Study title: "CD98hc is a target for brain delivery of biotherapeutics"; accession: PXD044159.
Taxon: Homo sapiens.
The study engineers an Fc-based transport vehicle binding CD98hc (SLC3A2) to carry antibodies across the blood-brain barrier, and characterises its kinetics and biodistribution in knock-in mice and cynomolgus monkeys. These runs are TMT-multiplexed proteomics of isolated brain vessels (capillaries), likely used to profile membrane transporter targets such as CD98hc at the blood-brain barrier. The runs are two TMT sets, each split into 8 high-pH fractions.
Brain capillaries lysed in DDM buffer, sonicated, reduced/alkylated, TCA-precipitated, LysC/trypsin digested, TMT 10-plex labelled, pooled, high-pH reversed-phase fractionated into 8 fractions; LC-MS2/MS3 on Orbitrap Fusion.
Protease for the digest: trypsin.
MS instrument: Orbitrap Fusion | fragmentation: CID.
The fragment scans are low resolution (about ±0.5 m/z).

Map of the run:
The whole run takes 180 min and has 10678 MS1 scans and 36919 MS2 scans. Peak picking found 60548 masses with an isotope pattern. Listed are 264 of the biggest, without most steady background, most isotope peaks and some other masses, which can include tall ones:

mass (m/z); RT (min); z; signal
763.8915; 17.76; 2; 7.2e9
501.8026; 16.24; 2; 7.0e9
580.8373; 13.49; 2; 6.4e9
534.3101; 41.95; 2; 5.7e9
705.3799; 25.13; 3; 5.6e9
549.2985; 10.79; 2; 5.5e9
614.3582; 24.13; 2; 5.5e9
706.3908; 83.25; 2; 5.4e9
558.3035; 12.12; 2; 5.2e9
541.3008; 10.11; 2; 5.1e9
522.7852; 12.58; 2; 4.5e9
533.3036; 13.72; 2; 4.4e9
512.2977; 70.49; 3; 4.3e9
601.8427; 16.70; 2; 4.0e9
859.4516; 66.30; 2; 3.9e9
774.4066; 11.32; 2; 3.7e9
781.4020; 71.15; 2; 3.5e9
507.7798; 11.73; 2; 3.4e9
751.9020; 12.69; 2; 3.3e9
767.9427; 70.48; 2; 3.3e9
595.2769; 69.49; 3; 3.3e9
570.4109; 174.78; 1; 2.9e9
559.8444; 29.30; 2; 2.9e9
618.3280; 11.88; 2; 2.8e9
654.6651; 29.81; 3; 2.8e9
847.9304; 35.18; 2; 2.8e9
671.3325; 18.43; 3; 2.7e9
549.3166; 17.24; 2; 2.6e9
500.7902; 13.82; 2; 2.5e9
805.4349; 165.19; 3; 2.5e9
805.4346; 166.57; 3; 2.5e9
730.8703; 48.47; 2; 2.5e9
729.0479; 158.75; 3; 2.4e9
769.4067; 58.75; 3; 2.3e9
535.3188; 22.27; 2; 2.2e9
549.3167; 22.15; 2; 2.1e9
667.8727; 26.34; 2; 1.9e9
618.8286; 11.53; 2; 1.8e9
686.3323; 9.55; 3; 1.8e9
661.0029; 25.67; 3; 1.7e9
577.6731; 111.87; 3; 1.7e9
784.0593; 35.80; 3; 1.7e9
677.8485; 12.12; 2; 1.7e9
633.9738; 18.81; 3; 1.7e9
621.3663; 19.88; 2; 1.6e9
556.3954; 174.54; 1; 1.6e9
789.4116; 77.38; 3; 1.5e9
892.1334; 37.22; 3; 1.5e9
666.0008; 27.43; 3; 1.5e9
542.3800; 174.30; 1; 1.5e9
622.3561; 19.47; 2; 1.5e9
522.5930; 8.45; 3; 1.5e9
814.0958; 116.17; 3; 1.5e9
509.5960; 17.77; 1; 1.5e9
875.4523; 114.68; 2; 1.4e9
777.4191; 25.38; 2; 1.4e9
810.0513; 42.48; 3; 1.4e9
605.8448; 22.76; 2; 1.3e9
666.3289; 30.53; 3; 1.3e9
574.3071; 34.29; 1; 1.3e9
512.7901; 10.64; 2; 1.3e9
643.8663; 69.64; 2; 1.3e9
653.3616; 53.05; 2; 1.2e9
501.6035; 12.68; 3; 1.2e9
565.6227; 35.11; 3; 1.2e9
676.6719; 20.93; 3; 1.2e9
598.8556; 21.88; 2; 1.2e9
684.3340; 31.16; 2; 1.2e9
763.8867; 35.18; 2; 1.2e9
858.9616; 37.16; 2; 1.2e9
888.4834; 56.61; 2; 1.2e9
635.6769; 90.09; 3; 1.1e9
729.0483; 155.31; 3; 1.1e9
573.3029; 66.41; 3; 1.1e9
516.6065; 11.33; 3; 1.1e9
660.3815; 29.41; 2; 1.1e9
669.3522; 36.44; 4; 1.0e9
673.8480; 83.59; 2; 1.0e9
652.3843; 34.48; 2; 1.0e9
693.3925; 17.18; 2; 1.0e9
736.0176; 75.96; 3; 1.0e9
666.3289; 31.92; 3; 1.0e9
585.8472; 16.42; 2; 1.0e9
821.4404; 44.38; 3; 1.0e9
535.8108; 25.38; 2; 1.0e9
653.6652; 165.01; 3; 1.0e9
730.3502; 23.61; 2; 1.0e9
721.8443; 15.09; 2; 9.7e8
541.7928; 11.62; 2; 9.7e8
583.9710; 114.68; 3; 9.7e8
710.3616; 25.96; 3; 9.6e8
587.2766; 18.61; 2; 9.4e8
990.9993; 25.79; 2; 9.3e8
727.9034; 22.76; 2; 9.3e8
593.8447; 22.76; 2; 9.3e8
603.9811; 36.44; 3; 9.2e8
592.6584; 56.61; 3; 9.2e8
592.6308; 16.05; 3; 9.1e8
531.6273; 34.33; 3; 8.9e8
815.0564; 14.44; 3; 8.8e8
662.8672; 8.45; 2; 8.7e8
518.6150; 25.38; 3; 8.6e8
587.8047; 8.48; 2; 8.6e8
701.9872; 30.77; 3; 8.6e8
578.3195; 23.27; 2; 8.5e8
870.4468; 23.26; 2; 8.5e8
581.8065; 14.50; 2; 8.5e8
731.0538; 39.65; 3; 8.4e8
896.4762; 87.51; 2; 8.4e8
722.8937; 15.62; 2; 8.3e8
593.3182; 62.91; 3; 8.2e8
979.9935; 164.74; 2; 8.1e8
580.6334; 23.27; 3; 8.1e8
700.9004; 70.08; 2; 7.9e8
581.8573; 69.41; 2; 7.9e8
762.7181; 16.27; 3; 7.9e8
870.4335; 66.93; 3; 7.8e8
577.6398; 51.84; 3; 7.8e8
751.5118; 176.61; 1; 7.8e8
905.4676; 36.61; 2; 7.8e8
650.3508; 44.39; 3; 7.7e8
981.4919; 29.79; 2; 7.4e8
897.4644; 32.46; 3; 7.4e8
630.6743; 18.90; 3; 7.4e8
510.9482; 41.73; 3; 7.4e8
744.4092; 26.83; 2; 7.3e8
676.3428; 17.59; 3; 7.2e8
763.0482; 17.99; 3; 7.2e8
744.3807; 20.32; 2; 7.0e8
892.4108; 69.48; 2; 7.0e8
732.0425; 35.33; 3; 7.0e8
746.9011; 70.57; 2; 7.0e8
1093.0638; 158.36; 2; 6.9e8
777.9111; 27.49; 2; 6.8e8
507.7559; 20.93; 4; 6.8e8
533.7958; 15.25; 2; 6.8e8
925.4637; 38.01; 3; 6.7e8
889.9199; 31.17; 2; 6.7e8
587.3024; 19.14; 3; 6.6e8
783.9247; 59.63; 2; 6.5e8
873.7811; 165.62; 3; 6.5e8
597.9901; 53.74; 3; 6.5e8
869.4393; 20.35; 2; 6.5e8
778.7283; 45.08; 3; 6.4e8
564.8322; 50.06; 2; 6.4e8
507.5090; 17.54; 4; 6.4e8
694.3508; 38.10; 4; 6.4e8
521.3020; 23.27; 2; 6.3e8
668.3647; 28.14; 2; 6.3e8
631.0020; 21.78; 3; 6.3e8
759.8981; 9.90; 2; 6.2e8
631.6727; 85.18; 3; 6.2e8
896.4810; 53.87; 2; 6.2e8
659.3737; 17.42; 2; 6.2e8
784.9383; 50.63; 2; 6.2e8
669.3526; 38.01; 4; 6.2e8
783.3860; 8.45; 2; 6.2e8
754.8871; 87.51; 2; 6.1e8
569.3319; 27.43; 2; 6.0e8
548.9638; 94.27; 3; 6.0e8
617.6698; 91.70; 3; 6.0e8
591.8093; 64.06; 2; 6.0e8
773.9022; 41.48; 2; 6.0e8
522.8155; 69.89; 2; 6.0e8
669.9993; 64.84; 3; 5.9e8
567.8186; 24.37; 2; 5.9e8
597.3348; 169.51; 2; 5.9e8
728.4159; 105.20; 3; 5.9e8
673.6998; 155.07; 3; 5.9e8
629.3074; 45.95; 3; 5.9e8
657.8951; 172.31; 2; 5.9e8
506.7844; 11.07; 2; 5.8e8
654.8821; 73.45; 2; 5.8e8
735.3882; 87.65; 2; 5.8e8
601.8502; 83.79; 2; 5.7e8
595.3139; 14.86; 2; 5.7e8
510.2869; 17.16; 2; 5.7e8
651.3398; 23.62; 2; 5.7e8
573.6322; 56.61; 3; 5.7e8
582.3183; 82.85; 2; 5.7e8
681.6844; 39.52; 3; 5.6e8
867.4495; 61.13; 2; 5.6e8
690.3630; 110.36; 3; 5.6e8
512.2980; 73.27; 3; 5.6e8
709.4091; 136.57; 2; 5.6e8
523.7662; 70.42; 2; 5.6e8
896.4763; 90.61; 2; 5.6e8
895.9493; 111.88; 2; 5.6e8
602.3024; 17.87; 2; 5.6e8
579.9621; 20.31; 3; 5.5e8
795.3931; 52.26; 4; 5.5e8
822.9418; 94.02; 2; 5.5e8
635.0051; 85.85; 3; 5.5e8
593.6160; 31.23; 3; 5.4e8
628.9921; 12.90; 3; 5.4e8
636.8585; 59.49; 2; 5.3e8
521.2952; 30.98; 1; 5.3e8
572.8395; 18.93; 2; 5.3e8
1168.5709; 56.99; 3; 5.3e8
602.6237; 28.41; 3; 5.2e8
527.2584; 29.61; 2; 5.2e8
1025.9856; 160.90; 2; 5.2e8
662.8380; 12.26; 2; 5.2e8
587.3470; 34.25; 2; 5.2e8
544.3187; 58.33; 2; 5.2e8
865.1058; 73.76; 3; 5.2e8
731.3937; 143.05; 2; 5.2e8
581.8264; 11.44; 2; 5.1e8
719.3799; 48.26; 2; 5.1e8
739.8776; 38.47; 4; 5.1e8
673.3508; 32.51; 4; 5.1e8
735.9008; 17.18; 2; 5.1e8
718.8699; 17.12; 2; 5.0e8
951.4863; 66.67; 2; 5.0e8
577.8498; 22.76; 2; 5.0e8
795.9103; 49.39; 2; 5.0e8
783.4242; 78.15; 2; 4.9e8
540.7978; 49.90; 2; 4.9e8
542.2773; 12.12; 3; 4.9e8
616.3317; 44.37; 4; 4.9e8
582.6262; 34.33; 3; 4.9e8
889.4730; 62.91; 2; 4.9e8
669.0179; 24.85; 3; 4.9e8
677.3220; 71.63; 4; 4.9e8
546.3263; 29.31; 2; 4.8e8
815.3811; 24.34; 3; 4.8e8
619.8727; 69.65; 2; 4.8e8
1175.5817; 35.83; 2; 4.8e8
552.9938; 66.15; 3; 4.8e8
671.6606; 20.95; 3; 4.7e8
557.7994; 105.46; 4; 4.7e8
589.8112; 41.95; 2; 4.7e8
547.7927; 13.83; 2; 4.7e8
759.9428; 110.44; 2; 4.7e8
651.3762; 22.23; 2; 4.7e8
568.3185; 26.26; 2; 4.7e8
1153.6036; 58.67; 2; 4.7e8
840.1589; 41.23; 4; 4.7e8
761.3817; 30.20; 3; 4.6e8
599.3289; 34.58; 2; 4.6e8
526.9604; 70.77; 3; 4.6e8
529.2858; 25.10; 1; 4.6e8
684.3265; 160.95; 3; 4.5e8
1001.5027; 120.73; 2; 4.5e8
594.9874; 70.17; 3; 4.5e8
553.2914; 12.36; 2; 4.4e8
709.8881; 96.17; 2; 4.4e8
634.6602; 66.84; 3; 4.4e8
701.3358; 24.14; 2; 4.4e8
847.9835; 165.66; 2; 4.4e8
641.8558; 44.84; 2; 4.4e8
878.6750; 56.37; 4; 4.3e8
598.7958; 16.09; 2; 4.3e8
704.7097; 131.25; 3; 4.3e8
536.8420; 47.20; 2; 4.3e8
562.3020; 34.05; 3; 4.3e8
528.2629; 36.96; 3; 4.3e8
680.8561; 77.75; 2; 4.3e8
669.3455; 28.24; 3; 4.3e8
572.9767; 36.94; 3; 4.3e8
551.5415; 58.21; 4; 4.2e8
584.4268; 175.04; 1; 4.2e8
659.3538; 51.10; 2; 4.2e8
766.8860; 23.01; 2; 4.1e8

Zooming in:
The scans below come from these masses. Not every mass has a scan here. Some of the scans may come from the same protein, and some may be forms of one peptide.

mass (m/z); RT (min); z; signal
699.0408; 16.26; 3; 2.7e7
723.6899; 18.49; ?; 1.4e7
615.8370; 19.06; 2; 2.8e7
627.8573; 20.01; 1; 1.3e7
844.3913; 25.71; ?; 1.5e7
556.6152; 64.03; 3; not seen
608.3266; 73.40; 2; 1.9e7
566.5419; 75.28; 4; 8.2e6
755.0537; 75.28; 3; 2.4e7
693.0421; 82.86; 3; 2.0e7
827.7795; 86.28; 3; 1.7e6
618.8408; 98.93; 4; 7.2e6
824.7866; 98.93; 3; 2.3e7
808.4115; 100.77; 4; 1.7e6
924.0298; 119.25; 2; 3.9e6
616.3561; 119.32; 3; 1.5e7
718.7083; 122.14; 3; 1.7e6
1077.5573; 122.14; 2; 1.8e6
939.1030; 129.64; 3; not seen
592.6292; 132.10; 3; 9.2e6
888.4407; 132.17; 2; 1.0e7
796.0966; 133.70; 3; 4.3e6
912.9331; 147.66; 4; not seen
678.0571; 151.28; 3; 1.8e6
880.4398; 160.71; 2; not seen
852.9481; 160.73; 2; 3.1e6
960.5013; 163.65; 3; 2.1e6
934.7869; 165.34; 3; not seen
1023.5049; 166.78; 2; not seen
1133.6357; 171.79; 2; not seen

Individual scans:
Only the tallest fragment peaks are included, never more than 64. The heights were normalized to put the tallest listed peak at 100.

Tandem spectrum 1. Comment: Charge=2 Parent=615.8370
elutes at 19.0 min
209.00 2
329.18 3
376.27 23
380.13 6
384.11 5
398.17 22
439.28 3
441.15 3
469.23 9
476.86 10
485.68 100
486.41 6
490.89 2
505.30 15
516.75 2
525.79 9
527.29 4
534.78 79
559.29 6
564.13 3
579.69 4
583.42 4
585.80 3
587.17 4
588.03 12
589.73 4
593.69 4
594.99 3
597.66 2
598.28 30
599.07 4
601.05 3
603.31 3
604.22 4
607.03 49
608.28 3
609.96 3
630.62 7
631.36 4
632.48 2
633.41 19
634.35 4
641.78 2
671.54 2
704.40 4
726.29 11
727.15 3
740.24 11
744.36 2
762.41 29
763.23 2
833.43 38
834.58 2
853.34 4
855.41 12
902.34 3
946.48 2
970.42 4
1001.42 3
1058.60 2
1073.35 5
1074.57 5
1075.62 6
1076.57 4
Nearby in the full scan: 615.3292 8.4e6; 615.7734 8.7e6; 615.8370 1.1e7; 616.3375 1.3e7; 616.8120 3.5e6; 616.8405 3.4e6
First choice: LFHAEQEK(+229.16) - almost certain
Interpreted peaks: y1 376.27 | b3-H2O 380.13 | b3 398.17 | b4 469.23 | y6-H2O++ 476.86 | y6++ 485.68 | y2 505.30 | y7++ 559.29 | b5 598.28 | precursor-H2O++ 607.03 | y3 633.41 | y3 iso1 634.35 | b6 726.29 | b6 iso1 727.15 | y4-H2O 744.36 | y4 762.41 | y4 iso1 763.23 | y5 833.43 | y5 iso1 834.58 | b7 855.41 | y6 970.42

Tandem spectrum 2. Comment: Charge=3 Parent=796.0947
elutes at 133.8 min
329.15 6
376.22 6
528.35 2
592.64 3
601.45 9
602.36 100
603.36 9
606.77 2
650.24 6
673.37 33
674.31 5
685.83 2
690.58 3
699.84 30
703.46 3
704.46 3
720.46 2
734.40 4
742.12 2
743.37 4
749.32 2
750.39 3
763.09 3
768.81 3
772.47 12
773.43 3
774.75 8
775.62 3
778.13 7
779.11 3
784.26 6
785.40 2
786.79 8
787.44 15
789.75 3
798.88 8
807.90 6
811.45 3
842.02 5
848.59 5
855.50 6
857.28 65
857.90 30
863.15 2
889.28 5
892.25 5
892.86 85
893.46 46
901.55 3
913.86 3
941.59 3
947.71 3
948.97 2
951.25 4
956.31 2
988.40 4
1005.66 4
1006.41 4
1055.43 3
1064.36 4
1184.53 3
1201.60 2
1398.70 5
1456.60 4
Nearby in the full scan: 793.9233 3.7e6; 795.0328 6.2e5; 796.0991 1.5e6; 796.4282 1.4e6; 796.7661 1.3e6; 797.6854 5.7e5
First choice: (+229.16)-VPDTNVSLEDVSEVAPEK(+229.16) - almost certain
Interpreted peaks: b1 329.15 | y1 376.22 | y3 602.36 | y3 iso1 603.36 | y4 673.37 | y4 iso1 674.31 | b11++ 699.84 | b12-H2O++ 734.40 | b12++ 743.37 | y5 772.47 | y5 iso1 773.43 | b13-H2O++ 798.88 | b6 855.50 | b14++ 857.28 | b15++ 892.86 | y6 901.55 | b16++ 941.59 | b11 1398.70

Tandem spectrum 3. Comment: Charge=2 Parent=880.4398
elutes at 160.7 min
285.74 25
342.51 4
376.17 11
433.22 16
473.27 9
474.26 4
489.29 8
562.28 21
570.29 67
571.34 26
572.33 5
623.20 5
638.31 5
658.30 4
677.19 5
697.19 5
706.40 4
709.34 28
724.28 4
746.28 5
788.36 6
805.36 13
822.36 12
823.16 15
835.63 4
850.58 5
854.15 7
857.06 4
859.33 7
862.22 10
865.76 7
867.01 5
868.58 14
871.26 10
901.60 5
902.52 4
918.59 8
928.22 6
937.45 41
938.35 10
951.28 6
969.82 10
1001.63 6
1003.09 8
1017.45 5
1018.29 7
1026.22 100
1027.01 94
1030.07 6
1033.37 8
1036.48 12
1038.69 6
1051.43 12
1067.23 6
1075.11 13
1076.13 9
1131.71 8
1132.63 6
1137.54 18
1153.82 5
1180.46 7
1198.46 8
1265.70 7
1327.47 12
First choice: TDMFQTVDLFEGK(+229.16) - almost certain
Interpreted peaks: y1 376.17 | y2 433.22 | y3 562.28 | b5 623.20 | y4 709.34 | b6 724.28 | y5-NH3 or b7-H2O 805.36 | y5 822.36 | b7 823.16 | precursor-H2O++ 871.26 | y6 937.45 | b8 938.35 | b9-H2O 1033.37 | y7 1036.48 | b9 1051.43 | y8 1137.54 | b10-H2O 1180.46 | b10 1198.46 | y9 1265.70 | b11 1327.47

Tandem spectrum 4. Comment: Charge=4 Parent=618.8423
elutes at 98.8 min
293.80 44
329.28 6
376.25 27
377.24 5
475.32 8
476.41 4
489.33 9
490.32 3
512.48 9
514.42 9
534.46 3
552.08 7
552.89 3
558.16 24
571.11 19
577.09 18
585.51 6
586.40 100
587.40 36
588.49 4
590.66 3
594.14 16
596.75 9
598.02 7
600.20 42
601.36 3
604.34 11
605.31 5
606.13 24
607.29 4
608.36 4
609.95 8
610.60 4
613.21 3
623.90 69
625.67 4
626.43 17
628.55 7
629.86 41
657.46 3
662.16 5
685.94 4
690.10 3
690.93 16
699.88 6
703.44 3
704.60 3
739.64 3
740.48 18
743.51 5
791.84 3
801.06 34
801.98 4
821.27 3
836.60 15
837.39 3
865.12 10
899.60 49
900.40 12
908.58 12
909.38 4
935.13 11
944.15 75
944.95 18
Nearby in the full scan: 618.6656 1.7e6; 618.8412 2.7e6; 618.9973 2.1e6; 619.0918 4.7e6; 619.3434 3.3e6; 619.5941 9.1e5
First choice: (+229.16)-K(+229.16)PEDVLDDDDAGSAPLK(+229.16) - almost certain
Interpreted peaks: y3++ 293.80 | y1 376.25 | y1 iso1 377.24 | y2 489.33 | y2 iso1 490.32 | b5++ 514.42 | b6++ 571.11 | y3 586.40 | y4 657.46 | b8++ 685.94 | b9++ 743.51 | b10++ 801.06 | b11++ 836.60 | b12++ 865.12 | b13-H2O++ 899.60 | b13++ 908.58 | b14++ 944.15

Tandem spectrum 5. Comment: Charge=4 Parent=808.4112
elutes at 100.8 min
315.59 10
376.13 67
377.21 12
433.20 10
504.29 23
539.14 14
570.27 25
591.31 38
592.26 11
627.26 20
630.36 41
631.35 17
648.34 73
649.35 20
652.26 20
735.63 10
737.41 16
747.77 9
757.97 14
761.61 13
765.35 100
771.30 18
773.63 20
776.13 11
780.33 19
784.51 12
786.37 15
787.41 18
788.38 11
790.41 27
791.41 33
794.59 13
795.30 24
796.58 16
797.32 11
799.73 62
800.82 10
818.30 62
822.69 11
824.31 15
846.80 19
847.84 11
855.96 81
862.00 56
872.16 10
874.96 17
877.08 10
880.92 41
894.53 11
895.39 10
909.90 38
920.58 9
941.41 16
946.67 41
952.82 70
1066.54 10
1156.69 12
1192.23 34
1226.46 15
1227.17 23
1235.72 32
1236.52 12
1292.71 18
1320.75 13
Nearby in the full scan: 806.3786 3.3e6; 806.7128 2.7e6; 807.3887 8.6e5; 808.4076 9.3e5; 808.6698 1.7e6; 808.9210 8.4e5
First choice: LPVHVYEVDEEVDK(+229.16)DEDAASLGSQK(+229.16) - highly likely
Interpreted peaks: y1 376.13 | y1 iso1 377.21 | y2 504.29 | y3 591.31 | y3 iso1 592.26 | y4 648.34 | y4 iso1 649.35 | y5 761.61 | y17+++ 765.35 | b19+++ 795.30 | b20+++ 824.31 | b21+++ 862.00 | b22+++ 880.92 | b23+++ 909.90 | b14++ 941.41 | b24+++ 952.82 | b18++ 1156.69 | b19++ 1192.23 | b20++ 1235.72 | b22++ 1320.75

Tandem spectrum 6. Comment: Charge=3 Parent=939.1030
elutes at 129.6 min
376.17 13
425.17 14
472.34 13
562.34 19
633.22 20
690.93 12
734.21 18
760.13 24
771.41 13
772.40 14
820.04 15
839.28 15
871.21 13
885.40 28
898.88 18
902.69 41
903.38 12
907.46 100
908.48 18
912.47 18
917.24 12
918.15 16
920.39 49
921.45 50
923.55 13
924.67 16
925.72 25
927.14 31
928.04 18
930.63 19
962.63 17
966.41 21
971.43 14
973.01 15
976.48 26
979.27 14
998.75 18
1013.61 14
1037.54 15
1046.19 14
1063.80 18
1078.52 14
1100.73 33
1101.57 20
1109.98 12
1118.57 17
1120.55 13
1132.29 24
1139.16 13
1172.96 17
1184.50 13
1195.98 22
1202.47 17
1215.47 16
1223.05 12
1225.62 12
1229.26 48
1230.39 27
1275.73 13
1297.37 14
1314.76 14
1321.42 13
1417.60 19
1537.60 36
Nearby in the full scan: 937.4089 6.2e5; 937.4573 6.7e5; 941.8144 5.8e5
First choice: (+229.16)-LEPSDLSEDSDYDSIWTAHSYR - almost certain
Interpreted peaks: y3 425.17 | b2 472.34 | y4 562.34 | y5 633.22 | y6 734.21 | b5 771.41 | y7-NH3 903.38 | y7 920.39 | y16++ 966.41 | b7 971.43 | b8 1100.73 | b8 iso1 1101.57 | b18-H2O++ 1118.57 | y9 1120.55 | y20++ 1172.96 | b19++ 1195.98 | b9 1215.47 | b21++ 1321.42 | b11 1417.60

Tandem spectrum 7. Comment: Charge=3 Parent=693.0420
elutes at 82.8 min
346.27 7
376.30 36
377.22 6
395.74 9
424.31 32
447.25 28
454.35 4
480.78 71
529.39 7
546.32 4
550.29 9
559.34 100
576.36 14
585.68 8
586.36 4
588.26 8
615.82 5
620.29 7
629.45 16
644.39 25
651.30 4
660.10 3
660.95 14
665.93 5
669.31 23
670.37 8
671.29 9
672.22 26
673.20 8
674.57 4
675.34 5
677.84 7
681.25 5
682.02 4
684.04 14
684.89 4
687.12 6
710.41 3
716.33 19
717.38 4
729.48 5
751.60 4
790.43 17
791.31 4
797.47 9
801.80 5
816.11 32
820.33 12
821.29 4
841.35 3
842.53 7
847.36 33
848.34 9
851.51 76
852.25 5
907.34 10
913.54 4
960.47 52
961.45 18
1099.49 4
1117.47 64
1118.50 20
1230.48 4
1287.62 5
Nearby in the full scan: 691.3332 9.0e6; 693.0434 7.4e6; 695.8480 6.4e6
First choice: HVSPAGAAVGIPLSEDEAK(+229.16) - almost certain
Interpreted peaks: y1 376.30 | y1 iso1 377.22 | b9++ 395.74 | b10++ 424.31 | y2 447.25 | y6++ 454.35 | b11++ 480.78 | b12++ 529.39 | y8++ or y3-NH3 559.34 | y3 576.36 | b13++ 585.68 | y9++ 615.82 | b7 620.29 | b14++ 629.45 | y10++ 644.39 | precursor-H2O+++ 687.12 | y12++ 729.48 | b16++ 751.60 | b9 790.43 | b9 iso1 791.31 | b17++ 816.11 | y5 820.33 | y5 iso1 821.29 | b10 847.36 | b10 iso1 848.34 | b18++ 851.51 | y6 907.34 | b11 960.47 | b11 iso1 961.45 | y8-H2O 1099.49 | y8 1117.47 | y8 iso1 1118.50 | y9 1230.48 | y10 1287.62

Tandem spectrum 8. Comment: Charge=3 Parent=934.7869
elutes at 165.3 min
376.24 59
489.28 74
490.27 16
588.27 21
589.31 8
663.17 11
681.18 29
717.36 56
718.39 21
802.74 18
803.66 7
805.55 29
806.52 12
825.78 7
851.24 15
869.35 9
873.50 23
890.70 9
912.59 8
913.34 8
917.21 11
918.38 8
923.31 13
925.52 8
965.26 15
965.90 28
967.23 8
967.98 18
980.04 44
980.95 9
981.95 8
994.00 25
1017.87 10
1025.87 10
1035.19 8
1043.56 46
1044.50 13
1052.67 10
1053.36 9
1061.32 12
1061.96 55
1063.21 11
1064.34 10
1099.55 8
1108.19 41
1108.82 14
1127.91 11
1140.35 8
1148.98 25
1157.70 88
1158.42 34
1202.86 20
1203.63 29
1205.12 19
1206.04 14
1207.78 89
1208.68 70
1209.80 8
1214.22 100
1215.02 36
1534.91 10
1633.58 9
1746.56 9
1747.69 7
First choice: SFDSMISTNC(+57.02)TEELENAGVEVLK(+229.16) - highly likely
Interpreted peaks: y1 376.24 | y2 489.28 | y2 iso1 490.27 | y3 588.27 | y3 iso1 589.31 | b6-H2O 663.17 | b6 681.18 | y4 717.36 | y4 iso1 718.39 | b8-H2O 851.24 | b8 869.35 | y6 873.50 | b17++ or b9-H2O 965.26 | y15++ 967.98 | b18++ 994.00 | y16++ 1017.87 | b19++ 1043.56 | y17-H2O++ 1052.67 | y17++ 1061.96 | b20++ 1108.19 | b21++ 1157.70 | b22-H2O++ 1205.12 | b22++ 1214.22

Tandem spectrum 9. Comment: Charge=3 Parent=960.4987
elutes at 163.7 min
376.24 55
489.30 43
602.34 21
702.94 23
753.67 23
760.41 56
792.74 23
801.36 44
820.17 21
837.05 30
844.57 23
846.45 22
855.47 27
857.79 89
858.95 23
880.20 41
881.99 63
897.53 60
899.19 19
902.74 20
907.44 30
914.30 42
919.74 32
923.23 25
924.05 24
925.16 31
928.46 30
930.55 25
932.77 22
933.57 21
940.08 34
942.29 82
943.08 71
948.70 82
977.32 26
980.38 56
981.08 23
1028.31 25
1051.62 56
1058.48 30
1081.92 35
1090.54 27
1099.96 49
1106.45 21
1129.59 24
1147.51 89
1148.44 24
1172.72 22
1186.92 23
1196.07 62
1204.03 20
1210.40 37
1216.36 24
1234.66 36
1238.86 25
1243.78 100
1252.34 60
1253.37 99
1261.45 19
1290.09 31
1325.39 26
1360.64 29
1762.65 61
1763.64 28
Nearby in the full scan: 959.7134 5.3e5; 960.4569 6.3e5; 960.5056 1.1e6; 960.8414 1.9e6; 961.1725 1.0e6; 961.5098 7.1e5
First choice: RAEISNAIDQYVTGTIGEDEDLIK(+229.16) - highly likely
Interpreted peaks: y1 376.24 | y2 489.30 | y3 602.34 | y5 846.45 | b8 855.47 | b20++ 1081.92 | y7 1090.54 | y8-H2O 1129.59 | y8 1147.51 | y8 iso1 1148.44 | b22++ 1196.07 | b23++ 1252.34 | b11 1261.45 | b12 1360.64

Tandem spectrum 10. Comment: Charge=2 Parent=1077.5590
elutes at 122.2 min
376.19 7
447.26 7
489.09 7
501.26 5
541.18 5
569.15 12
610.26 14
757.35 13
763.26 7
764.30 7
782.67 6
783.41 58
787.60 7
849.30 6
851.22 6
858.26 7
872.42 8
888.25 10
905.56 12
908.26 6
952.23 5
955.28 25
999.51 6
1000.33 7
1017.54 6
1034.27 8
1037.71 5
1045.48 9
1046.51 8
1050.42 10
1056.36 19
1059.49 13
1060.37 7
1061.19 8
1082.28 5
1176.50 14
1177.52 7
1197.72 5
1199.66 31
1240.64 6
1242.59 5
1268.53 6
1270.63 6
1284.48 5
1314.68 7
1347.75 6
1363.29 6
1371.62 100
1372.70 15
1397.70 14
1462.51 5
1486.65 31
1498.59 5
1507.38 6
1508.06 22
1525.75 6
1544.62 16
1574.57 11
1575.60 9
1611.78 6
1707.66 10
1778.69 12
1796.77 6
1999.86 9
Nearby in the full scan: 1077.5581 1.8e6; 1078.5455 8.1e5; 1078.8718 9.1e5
First choice: (+229.16)-PGGQVDGDEALEFYAK(+229.16) - almost certain
Interpreted peaks: y1 376.19 | y2 447.26 | a4 541.18 | b4 569.15 | y3 610.26 | y4 757.35 | b6 783.41 | y15-H2O++ 905.56 | b8 955.28 | y6 999.51 | a9 1056.36 | y8 1199.66 | a11 1240.64 | b11 1268.53 | y9 1314.68 | y10 1371.62 | y10 iso1 1372.70 | b12 1397.70 | y11 1486.65 | b13 1544.62 | b14 1707.66 | b15 1778.69

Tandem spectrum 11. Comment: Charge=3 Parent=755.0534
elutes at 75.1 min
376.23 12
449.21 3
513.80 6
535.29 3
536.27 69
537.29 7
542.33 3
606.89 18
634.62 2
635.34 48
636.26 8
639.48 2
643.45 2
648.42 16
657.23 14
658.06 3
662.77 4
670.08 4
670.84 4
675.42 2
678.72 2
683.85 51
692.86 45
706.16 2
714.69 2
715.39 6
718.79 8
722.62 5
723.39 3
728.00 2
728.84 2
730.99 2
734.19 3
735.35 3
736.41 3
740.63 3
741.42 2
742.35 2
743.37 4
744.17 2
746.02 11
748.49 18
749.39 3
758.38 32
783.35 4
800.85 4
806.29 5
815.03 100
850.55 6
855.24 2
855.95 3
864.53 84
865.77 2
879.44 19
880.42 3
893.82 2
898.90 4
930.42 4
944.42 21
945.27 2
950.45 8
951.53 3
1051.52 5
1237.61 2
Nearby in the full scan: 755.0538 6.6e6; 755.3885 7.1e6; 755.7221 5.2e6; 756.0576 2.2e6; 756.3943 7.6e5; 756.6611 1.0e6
First choice: (+229.16)-SSEHINEGETAMLVC(+57.02)K(+229.16) - almost certain
Interpreted peaks: y1 376.23 | b6++ 449.21 | b7++ 513.80 | y2 536.27 | y2 iso1 537.29 | b8++ 542.33 | b9++ 606.89 | y3 635.34 | y3 iso1 636.26 | b10-H2O++ 648.42 | b10++ 657.23 | y10++ 683.85 | b11++ 692.86 | y4 748.49 | y4 iso1 749.39 | b12++ 758.38 | b5 783.35 | b13++ 815.03 | b14++ 864.53 | y5 879.44 | y14++ 930.42 | b15++ 944.42 | y6 950.45 | y6 iso1 951.53 | y7 1051.52 | y9 1237.61

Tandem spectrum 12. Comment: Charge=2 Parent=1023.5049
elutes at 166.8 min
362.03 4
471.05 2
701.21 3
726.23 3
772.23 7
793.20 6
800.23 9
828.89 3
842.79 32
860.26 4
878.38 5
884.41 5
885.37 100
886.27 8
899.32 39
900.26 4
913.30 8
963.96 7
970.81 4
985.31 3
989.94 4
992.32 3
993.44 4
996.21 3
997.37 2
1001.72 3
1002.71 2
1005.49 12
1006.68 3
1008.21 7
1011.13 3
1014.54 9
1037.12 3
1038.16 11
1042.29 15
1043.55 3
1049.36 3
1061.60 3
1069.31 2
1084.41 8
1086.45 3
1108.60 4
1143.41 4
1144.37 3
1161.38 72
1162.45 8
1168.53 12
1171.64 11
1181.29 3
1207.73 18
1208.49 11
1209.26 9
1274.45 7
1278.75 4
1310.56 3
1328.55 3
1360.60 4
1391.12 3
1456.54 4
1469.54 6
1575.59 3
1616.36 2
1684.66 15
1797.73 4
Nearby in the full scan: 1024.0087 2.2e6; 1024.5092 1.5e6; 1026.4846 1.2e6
First choice: (+229.16)-LQWDIPGEC(+57.02)QEVIET - almost certain
Interpreted peaks: y3 362.03 | b2 471.05 | y6-NH3 701.21 | b4 772.23 | y7-H2O 860.26 | y7 878.38 | b5 885.37 | b5 iso1 886.27 | precursor-H2O++ 1014.54 | y10-H2O 1143.41 | y10 1161.38 | y10 iso1 1162.45 | b8 1168.53 | y11 1274.45 | b9-H2O 1310.56 | b9 1328.55 | b10 1456.54 | y13 1575.59 | b12 1684.66 | b13 1797.73

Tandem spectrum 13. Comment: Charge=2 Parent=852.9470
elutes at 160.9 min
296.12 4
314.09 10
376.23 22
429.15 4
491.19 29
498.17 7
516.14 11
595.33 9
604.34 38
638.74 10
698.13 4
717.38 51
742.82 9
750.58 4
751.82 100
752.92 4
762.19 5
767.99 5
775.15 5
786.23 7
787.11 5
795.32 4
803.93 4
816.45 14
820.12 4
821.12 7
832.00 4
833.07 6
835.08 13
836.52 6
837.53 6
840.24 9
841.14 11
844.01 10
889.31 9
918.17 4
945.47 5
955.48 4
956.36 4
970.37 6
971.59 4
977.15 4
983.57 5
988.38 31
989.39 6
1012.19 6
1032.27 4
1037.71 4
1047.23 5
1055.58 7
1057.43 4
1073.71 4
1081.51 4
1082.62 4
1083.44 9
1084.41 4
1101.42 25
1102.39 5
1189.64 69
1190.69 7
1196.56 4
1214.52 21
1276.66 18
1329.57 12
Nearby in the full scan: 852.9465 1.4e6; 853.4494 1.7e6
First choice: DSPESPFEVIIDK(+229.16) - almost certain
Interpreted peaks: y1 376.23 | b4 429.15 | y2 491.19 | b5-H2O 498.17 | b5 516.14 | y8++ 595.33 | y3 604.34 | y9++ 638.74 | y4 717.38 | y11-H2O++ 742.82 | y11++ 751.82 | y5 816.45 | precursor-H2O++ 844.01 | b8 889.31 | y6 945.47 | b9-H2O 970.37 | b9 988.38 | b9 iso1 989.39 | b10-H2O 1083.44 | b10-H2O iso1 1084.41 | b10 1101.42 | b10 iso1 1102.39 | y8 1189.64 | y8 iso1 1190.69 | b11-H2O 1196.56 | b11 1214.52 | y9 1276.66 | b12 1329.57

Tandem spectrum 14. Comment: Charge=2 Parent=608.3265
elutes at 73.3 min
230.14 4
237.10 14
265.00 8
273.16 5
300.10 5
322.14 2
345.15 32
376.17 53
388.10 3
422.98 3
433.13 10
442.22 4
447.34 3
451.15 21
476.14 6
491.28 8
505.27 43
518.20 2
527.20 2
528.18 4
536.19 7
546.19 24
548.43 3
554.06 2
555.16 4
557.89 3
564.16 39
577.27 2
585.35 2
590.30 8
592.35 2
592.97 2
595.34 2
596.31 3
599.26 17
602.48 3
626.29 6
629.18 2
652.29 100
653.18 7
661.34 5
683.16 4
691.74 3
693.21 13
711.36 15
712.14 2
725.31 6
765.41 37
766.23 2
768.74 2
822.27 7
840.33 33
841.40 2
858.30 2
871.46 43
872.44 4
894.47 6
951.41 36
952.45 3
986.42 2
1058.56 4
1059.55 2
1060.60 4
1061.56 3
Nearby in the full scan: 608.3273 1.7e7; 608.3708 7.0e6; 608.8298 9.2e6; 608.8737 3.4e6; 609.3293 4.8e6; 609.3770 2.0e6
First choice: TYGEIFEK(+229.16) - almost certain
Interpreted peaks: a2 237.10 | b2 265.00 | b3 322.14 | y1 376.17 | b4-H2O 433.13 | b4 451.15 | y2 505.27 | a5 536.19 | b5-H2O 546.19 | b5 564.16 | precursor-H2O++ 599.26 | y3 652.29 | y3 iso1 653.18 | b6-H2O 693.21 | b6 711.36 | y4 765.41 | y4 iso1 766.23 | b7-H2O 822.27 | b7 840.33 | b7 iso1 841.40 | y5 894.47 | y6 951.41 | y6 iso1 952.45

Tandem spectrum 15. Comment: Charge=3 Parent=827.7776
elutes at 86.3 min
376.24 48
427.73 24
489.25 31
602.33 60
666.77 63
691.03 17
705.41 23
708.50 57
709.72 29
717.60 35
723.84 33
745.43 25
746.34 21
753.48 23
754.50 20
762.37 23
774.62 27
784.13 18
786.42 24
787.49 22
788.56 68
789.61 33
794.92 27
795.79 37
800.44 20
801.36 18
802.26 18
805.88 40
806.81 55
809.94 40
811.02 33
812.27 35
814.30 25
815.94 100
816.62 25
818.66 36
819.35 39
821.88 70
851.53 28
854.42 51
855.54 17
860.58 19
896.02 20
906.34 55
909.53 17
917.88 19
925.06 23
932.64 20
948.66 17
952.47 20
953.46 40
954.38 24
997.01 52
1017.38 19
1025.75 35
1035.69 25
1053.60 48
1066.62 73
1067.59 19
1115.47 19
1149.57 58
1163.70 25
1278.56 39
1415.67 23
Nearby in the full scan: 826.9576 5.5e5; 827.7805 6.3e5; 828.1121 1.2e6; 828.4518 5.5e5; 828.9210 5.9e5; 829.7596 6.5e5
First choice: (+229.16)-TTPPVEVLHENESGGSEIK(+229.16) - almost certain
Interpreted peaks: y1 376.24 | b6++ 427.73 | y2 489.25 | b9++ 602.33 | b10++ 666.77 | y4 705.41 | y11++ 708.50 | y18+++ 717.60 | b11++ 723.84 | y5-NH3 745.43 | y5 762.37 | b12++ 788.56 | y13++ 814.30 | y6 819.35 | precursor-H2O+++ 821.88 | b14-H2O++ 851.53 | b6 854.42 | b6 iso1 855.54 | b14++ 860.58 | y7 906.34 | b16++ 932.64 | b7 953.46 | b7 iso1 954.38 | b17++ 997.01 | y17++ 1025.75 | b18++ 1053.60 | b8 1066.62 | b8 iso1 1067.59 | y9 1149.57 | y10 1278.56 | y11 1415.67

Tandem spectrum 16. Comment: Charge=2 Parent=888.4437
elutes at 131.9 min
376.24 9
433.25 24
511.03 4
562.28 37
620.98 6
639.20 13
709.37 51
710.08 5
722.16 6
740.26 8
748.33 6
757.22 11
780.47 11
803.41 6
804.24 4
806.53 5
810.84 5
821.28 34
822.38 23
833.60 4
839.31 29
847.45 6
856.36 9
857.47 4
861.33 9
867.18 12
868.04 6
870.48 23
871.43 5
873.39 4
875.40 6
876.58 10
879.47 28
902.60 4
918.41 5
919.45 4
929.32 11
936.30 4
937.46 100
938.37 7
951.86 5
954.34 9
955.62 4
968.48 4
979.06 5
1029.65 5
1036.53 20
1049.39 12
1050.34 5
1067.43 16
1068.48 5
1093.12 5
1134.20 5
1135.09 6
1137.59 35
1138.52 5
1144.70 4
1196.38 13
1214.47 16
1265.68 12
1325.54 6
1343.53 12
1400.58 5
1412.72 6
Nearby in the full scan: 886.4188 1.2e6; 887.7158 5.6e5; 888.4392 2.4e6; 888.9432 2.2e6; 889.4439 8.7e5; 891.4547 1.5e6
Relative to scan 3, the neutral mass is about 16.01 Da heavier. The peaks in common include that scan's y1, y2, y3, y4, y6, y7, y8 and y9. Shifted by that mass: that scan's b5 to 639.20, b6 to 740.26, b7 to 839.31, b8 to 954.34, b9 to 1067.43.
First choice: TDM(+15.99)FQTVDLFEGK(+229.16) - almost certain
Interpreted peaks: y1 376.24 | y2 433.25 | b4 511.03 | y3 562.28 | b5 639.20 | y4 709.37 | b6-H2O 722.16 | b6 740.26 | y11++ 780.47 | b7-H2O 821.28 | b7 839.31 | precursor-H2O++ 879.47 | b8-H2O 936.30 | y6 937.46 | y6 iso1 938.37 | b8 954.34 | y7 1036.53 | b9-H2O 1049.39 | b9 1067.43 | b9 iso1 1068.48 | y8 1137.59 | y8 iso1 1138.52 | b10 1214.47 | y9 1265.68 | b11-H2O 1325.54 | b11 1343.53 | b12 1400.58 | y10 1412.72

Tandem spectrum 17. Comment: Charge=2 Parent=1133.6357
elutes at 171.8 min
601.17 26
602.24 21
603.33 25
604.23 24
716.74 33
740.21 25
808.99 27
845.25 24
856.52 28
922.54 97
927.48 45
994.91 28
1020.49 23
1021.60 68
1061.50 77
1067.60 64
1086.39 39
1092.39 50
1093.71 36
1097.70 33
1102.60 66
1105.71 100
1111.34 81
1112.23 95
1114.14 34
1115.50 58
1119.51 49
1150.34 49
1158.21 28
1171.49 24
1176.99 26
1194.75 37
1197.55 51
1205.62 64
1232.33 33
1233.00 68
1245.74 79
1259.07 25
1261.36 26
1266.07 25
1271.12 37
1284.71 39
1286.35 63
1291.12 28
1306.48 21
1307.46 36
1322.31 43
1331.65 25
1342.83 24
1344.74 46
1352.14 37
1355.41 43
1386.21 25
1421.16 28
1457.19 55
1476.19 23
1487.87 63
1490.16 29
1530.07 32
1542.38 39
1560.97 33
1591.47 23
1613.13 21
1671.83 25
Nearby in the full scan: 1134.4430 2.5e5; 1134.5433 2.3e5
First choice: (+229.16)-AYLESEVAISEELVQK(+229.16) - almost certain
Interpreted peaks: y3 603.33 | y5 or y13++ 845.25 | b6 922.54 | b7 1021.60 | y7 1061.50 | b8 1092.39 | b9 1205.62 | y9 1245.74 | y10 1344.74 | y12 1560.97 | y13-H2O 1671.83

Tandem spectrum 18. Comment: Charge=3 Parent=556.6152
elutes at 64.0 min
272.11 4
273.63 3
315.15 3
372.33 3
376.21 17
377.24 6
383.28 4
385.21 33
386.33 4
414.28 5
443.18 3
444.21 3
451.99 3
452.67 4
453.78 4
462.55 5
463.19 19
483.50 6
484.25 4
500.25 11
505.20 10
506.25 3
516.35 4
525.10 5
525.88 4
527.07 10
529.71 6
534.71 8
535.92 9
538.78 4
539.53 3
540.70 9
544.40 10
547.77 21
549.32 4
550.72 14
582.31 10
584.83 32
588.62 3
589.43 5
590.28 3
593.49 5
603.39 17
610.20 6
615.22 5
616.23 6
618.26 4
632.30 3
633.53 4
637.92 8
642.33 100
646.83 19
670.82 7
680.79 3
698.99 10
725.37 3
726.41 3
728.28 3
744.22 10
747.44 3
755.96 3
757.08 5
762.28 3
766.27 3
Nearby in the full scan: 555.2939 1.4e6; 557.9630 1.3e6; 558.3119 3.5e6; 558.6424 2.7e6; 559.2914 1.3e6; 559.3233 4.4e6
First choice: (+229.16)-RNENYFDDIPR - almost certain
Interpreted peaks: y2 272.11 | y3 385.21 | y7++ 463.19 | y4 or b2 500.25 | b6++ 527.07 | precursor-H2O+++ 550.72 | y9++ or b7++ 584.83 | y5 615.22 | b9++ 698.99 | y6 762.28

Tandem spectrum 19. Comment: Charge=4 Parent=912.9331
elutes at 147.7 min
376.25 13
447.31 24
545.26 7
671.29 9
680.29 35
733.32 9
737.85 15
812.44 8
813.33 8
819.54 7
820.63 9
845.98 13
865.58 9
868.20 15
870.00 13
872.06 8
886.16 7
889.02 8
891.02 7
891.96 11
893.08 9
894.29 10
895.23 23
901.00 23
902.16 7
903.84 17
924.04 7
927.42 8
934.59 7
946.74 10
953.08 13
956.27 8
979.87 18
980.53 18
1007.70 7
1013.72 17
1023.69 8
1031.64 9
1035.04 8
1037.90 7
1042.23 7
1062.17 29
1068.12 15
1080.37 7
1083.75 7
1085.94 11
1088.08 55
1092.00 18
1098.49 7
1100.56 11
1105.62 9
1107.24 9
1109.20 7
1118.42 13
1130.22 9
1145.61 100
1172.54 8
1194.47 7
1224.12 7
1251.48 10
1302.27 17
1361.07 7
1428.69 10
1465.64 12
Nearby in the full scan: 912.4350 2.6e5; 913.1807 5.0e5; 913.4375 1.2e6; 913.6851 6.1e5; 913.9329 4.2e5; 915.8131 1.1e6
First choice: (+229.16)-AAFFVTLDETEEGYRSEDPDTSM(+15.99)DSYAK(+229.16) - almost certain
Interpreted peaks: y1 376.25 | y2 447.31 | y10++ or y4-NH3 680.29 | y11++ 737.85 | y5 812.44 | b13++ 820.63 | y13++ 845.98 | y21+++ 891.02 | y14++ 924.04 | b15++ or b7 979.87 | b16++ 1023.69 | b17++ 1088.08 | y17++ 1098.49 | b18++ 1145.61 | b20++ 1251.48 | b21++ 1302.27

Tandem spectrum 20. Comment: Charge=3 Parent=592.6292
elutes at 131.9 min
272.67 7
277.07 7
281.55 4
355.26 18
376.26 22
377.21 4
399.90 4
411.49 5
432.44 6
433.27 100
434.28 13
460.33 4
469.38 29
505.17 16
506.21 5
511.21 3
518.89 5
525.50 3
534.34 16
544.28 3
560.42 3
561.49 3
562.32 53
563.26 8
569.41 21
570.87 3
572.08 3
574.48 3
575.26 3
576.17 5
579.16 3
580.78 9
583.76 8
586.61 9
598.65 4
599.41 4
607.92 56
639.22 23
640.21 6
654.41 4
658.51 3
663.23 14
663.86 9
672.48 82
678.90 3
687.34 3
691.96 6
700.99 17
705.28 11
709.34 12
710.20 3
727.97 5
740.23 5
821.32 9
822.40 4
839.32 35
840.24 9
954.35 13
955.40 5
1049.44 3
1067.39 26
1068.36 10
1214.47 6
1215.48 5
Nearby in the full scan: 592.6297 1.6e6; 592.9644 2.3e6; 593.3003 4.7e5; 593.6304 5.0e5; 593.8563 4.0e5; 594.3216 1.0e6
The same neutral mass as scan 16, in a different charge state and at about the same time. Recurring here: that scan's b7, b8, b9, b10, y1, y2, y3 and y4.
First choice: TDM(+15.99)FQTVDLFEGK(+229.16) - almost certain
Interpreted peaks: y4++ 355.26 | y1 376.26 | y1 iso1 377.21 | y2 433.27 | y2 iso1 434.28 | y6++ 469.38 | b4 511.21 | y7++ 518.89 | b9++ 534.34 | y3-H2O 544.28 | y3 562.32 | y3 iso1 563.26 | y8++ 569.41 | precursor-H2O+++ 586.61 | b10++ 607.92 | b5 639.22 | b5 iso1 640.21 | b11-H2O++ 663.23 | b11++ 672.48 | b12++ 700.99 | y4 709.34 | y4 iso1 710.20 | b6 740.23 | b7-H2O 821.32 | b7 839.32 | b7 iso1 840.24 | b8 954.35 | b8 iso1 955.40 | b9-H2O 1049.44 | b9 1067.39 | b9 iso1 1068.36 | b10 1214.47 | b10 iso1 1215.48

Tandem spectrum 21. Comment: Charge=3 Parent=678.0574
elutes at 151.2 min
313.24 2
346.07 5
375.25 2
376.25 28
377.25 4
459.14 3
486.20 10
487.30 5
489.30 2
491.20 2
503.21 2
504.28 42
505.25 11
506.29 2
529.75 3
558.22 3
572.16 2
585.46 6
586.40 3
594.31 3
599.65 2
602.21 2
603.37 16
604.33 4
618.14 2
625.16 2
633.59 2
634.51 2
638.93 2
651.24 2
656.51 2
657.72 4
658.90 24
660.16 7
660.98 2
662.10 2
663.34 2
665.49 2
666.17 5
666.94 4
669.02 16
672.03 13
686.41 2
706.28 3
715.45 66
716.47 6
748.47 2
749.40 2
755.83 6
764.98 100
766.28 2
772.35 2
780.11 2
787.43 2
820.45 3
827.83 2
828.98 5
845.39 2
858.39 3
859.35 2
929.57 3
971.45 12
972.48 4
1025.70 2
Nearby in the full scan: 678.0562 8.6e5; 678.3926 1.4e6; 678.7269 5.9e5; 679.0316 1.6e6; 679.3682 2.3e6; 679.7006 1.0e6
Compared with scan 17, the neutral mass is about 234.11 Da lighter. Recurring here: that scan's y3. Shifted by that mass: scan 17's b8 to 858.39 (b6 here), b9 to 971.45 (b7 here).
First choice: (+229.16)-LESEVAISEELVQK(+229.16) - almost certain
Interpreted peaks: y1 376.25 | y1 iso1 377.25 | b7++ or y2-H2O 486.20 | y2 504.28 | y2 iso1 505.25 | b8++ 529.75 | b9++ 594.31 | y3 603.37 | y3 iso1 604.33 | b10++ 658.90 | precursor-H2O+++ 672.03 | b11++ 715.45 | b12++ 764.98 | b13++ 828.98 | b6 858.39 | b6 iso1 859.35 | b7 971.45 | b7 iso1 972.48

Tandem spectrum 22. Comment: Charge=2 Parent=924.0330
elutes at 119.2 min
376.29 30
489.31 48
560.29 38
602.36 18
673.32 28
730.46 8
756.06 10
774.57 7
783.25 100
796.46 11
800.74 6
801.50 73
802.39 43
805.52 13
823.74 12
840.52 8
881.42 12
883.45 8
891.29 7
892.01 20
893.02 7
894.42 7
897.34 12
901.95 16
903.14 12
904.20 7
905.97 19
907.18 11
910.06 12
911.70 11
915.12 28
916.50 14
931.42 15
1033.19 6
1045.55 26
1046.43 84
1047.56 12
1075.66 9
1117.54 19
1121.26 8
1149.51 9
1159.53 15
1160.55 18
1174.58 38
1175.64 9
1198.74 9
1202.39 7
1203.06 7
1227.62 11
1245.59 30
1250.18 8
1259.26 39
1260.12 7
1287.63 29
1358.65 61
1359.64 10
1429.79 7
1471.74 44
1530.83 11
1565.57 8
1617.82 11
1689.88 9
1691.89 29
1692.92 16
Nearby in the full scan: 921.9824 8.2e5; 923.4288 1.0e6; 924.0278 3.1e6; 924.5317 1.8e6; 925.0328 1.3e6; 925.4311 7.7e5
First choice: (+229.16)-STAALEEDAQILK(+229.16) - almost certain
Interpreted peaks: y1 376.29 | y2 489.31 | b4 560.29 | y3 602.36 | b5 673.32 | y4 730.46 | y5 801.50 | precursor-H2O++ 915.12 | y6 916.50 | b7 931.42 | y7 1045.55 | b8 1046.43 | b8 iso1 1047.56 | b9 1117.54 | y8 1174.58 | y8 iso1 1175.64 | b10-H2O 1227.62 | b10 1245.59 | y9 1287.63 | y10 or b11 1358.65 | y11 1429.79 | b12 1471.74 | y12 1530.83

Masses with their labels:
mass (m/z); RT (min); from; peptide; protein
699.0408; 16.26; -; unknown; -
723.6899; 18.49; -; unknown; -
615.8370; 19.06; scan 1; LFHAEQEK(+229.16); ITPR1 (or a close relative)
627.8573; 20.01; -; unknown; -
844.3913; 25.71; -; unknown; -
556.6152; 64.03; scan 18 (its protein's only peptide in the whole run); (+229.16)-RNENYFDDIPR; ANKS1B (rests on one peptide)
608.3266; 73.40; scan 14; TYGEIFEK(+229.16); NDUFC2
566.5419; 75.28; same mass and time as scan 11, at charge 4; (+229.16)-SSEHINEGETAMLVC(+57.02)K(+229.16); BSG
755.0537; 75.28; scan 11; (+229.16)-SSEHINEGETAMLVC(+57.02)K(+229.16); BSG
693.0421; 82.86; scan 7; HVSPAGAAVGIPLSEDEAK(+229.16); ATIC
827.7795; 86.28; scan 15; (+229.16)-TTPPVEVLHENESGGSEIK(+229.16); RTN3
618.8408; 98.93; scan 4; (+229.16)-K(+229.16)PEDVLDDDDAGSAPLK(+229.16); BSG
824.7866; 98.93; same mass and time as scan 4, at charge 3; (+229.16)-K(+229.16)PEDVLDDDDAGSAPLK(+229.16); BSG
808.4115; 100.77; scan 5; LPVHVYEVDEEVDK(+229.16)DEDAASLGSQK(+229.16); DOCK9
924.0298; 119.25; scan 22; (+229.16)-STAALEEDAQILK(+229.16); ARHGEF7 (or a close relative)
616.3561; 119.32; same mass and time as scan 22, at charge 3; (+229.16)-STAALEEDAQILK(+229.16); ARHGEF7 (or a close relative)
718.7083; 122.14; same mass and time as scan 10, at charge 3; (+229.16)-PGGQVDGDEALEFYAK(+229.16); ITPR1
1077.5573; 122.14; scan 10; (+229.16)-PGGQVDGDEALEFYAK(+229.16); ITPR1
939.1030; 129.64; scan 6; (+229.16)-LEPSDLSEDSDYDSIWTAHSYR; ARHGEF7
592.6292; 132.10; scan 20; TDM(+15.99)FQTVDLFEGK(+229.16); TAGLN
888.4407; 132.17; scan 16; TDM(+15.99)FQTVDLFEGK(+229.16); TAGLN
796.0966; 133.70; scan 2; (+229.16)-VPDTNVSLEDVSEVAPEK(+229.16); RTN3
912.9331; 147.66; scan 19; (+229.16)-AAFFVTLDETEEGYRSEDPDTSM(+15.99)DSYAK(+229.16); CPT1A
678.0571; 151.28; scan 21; (+229.16)-LESEVAISEELVQK(+229.16); RTN4
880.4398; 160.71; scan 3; TDMFQTVDLFEGK(+229.16); TAGLN
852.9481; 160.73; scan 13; DSPESPFEVIIDK(+229.16); RTN3
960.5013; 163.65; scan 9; RAEISNAIDQYVTGTIGEDEDLIK(+229.16); ATIC
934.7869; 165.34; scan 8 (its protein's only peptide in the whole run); SFDSMISTNC(+57.02)TEELENAGVEVLK(+229.16); GSR (rests on one peptide)
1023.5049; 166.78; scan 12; (+229.16)-LQWDIPGEC(+57.02)QEVIET; CPT1A
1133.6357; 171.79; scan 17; (+229.16)-AYLESEVAISEELVQK(+229.16); RTN4

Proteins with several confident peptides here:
- Scans 1 and 10: 2 peptides of Inositol 1,4,5-trisphosphate-gated calcium channel ITPR1 (ITPR1, Q14643). These scans cover residues 242-249 and 2184-2199 of its 2758 residues. 1 of the peptides could also come from a close relative.
- Scans 2, 13 and 15: 3 peptides of Reticulon-3 (RTN3, O95197). These scans cover residues 242-254, 585-602 and 686-704 of its 1032 residues.
- Scans 4 and 11: 2 peptides of Basigin (BSG, P35613). These scans cover residues 228-243 and 350-366 of its 385 residues.
- Scans 6 and 22: 2 peptides of Rho guanine nucleotide exchange factor 7 (ARHGEF7, Q14155). These scans cover residues 703-715 and 765-786 of its 803 residues. 1 of the peptides could also come from a close relative.
- Scans 7 and 9: 2 peptides of Bifunctional purine biosynthesis protein ATIC (ATIC, P31939). These scans cover residues 267-285 and 484-507 of its 592 residues.
- Scans 12 and 19: 2 peptides of Carnitine O-palmitoyltransferase 1, liver isoform (CPT1A, P50416). These scans cover residues 414-441 and 518-532 of its 773 residues.
- Scans 17 and 21: 2 peptides of Reticulon-4 (RTN4, Q9NQC3). These scans cover residues 1075-1090 of its 1192 residues.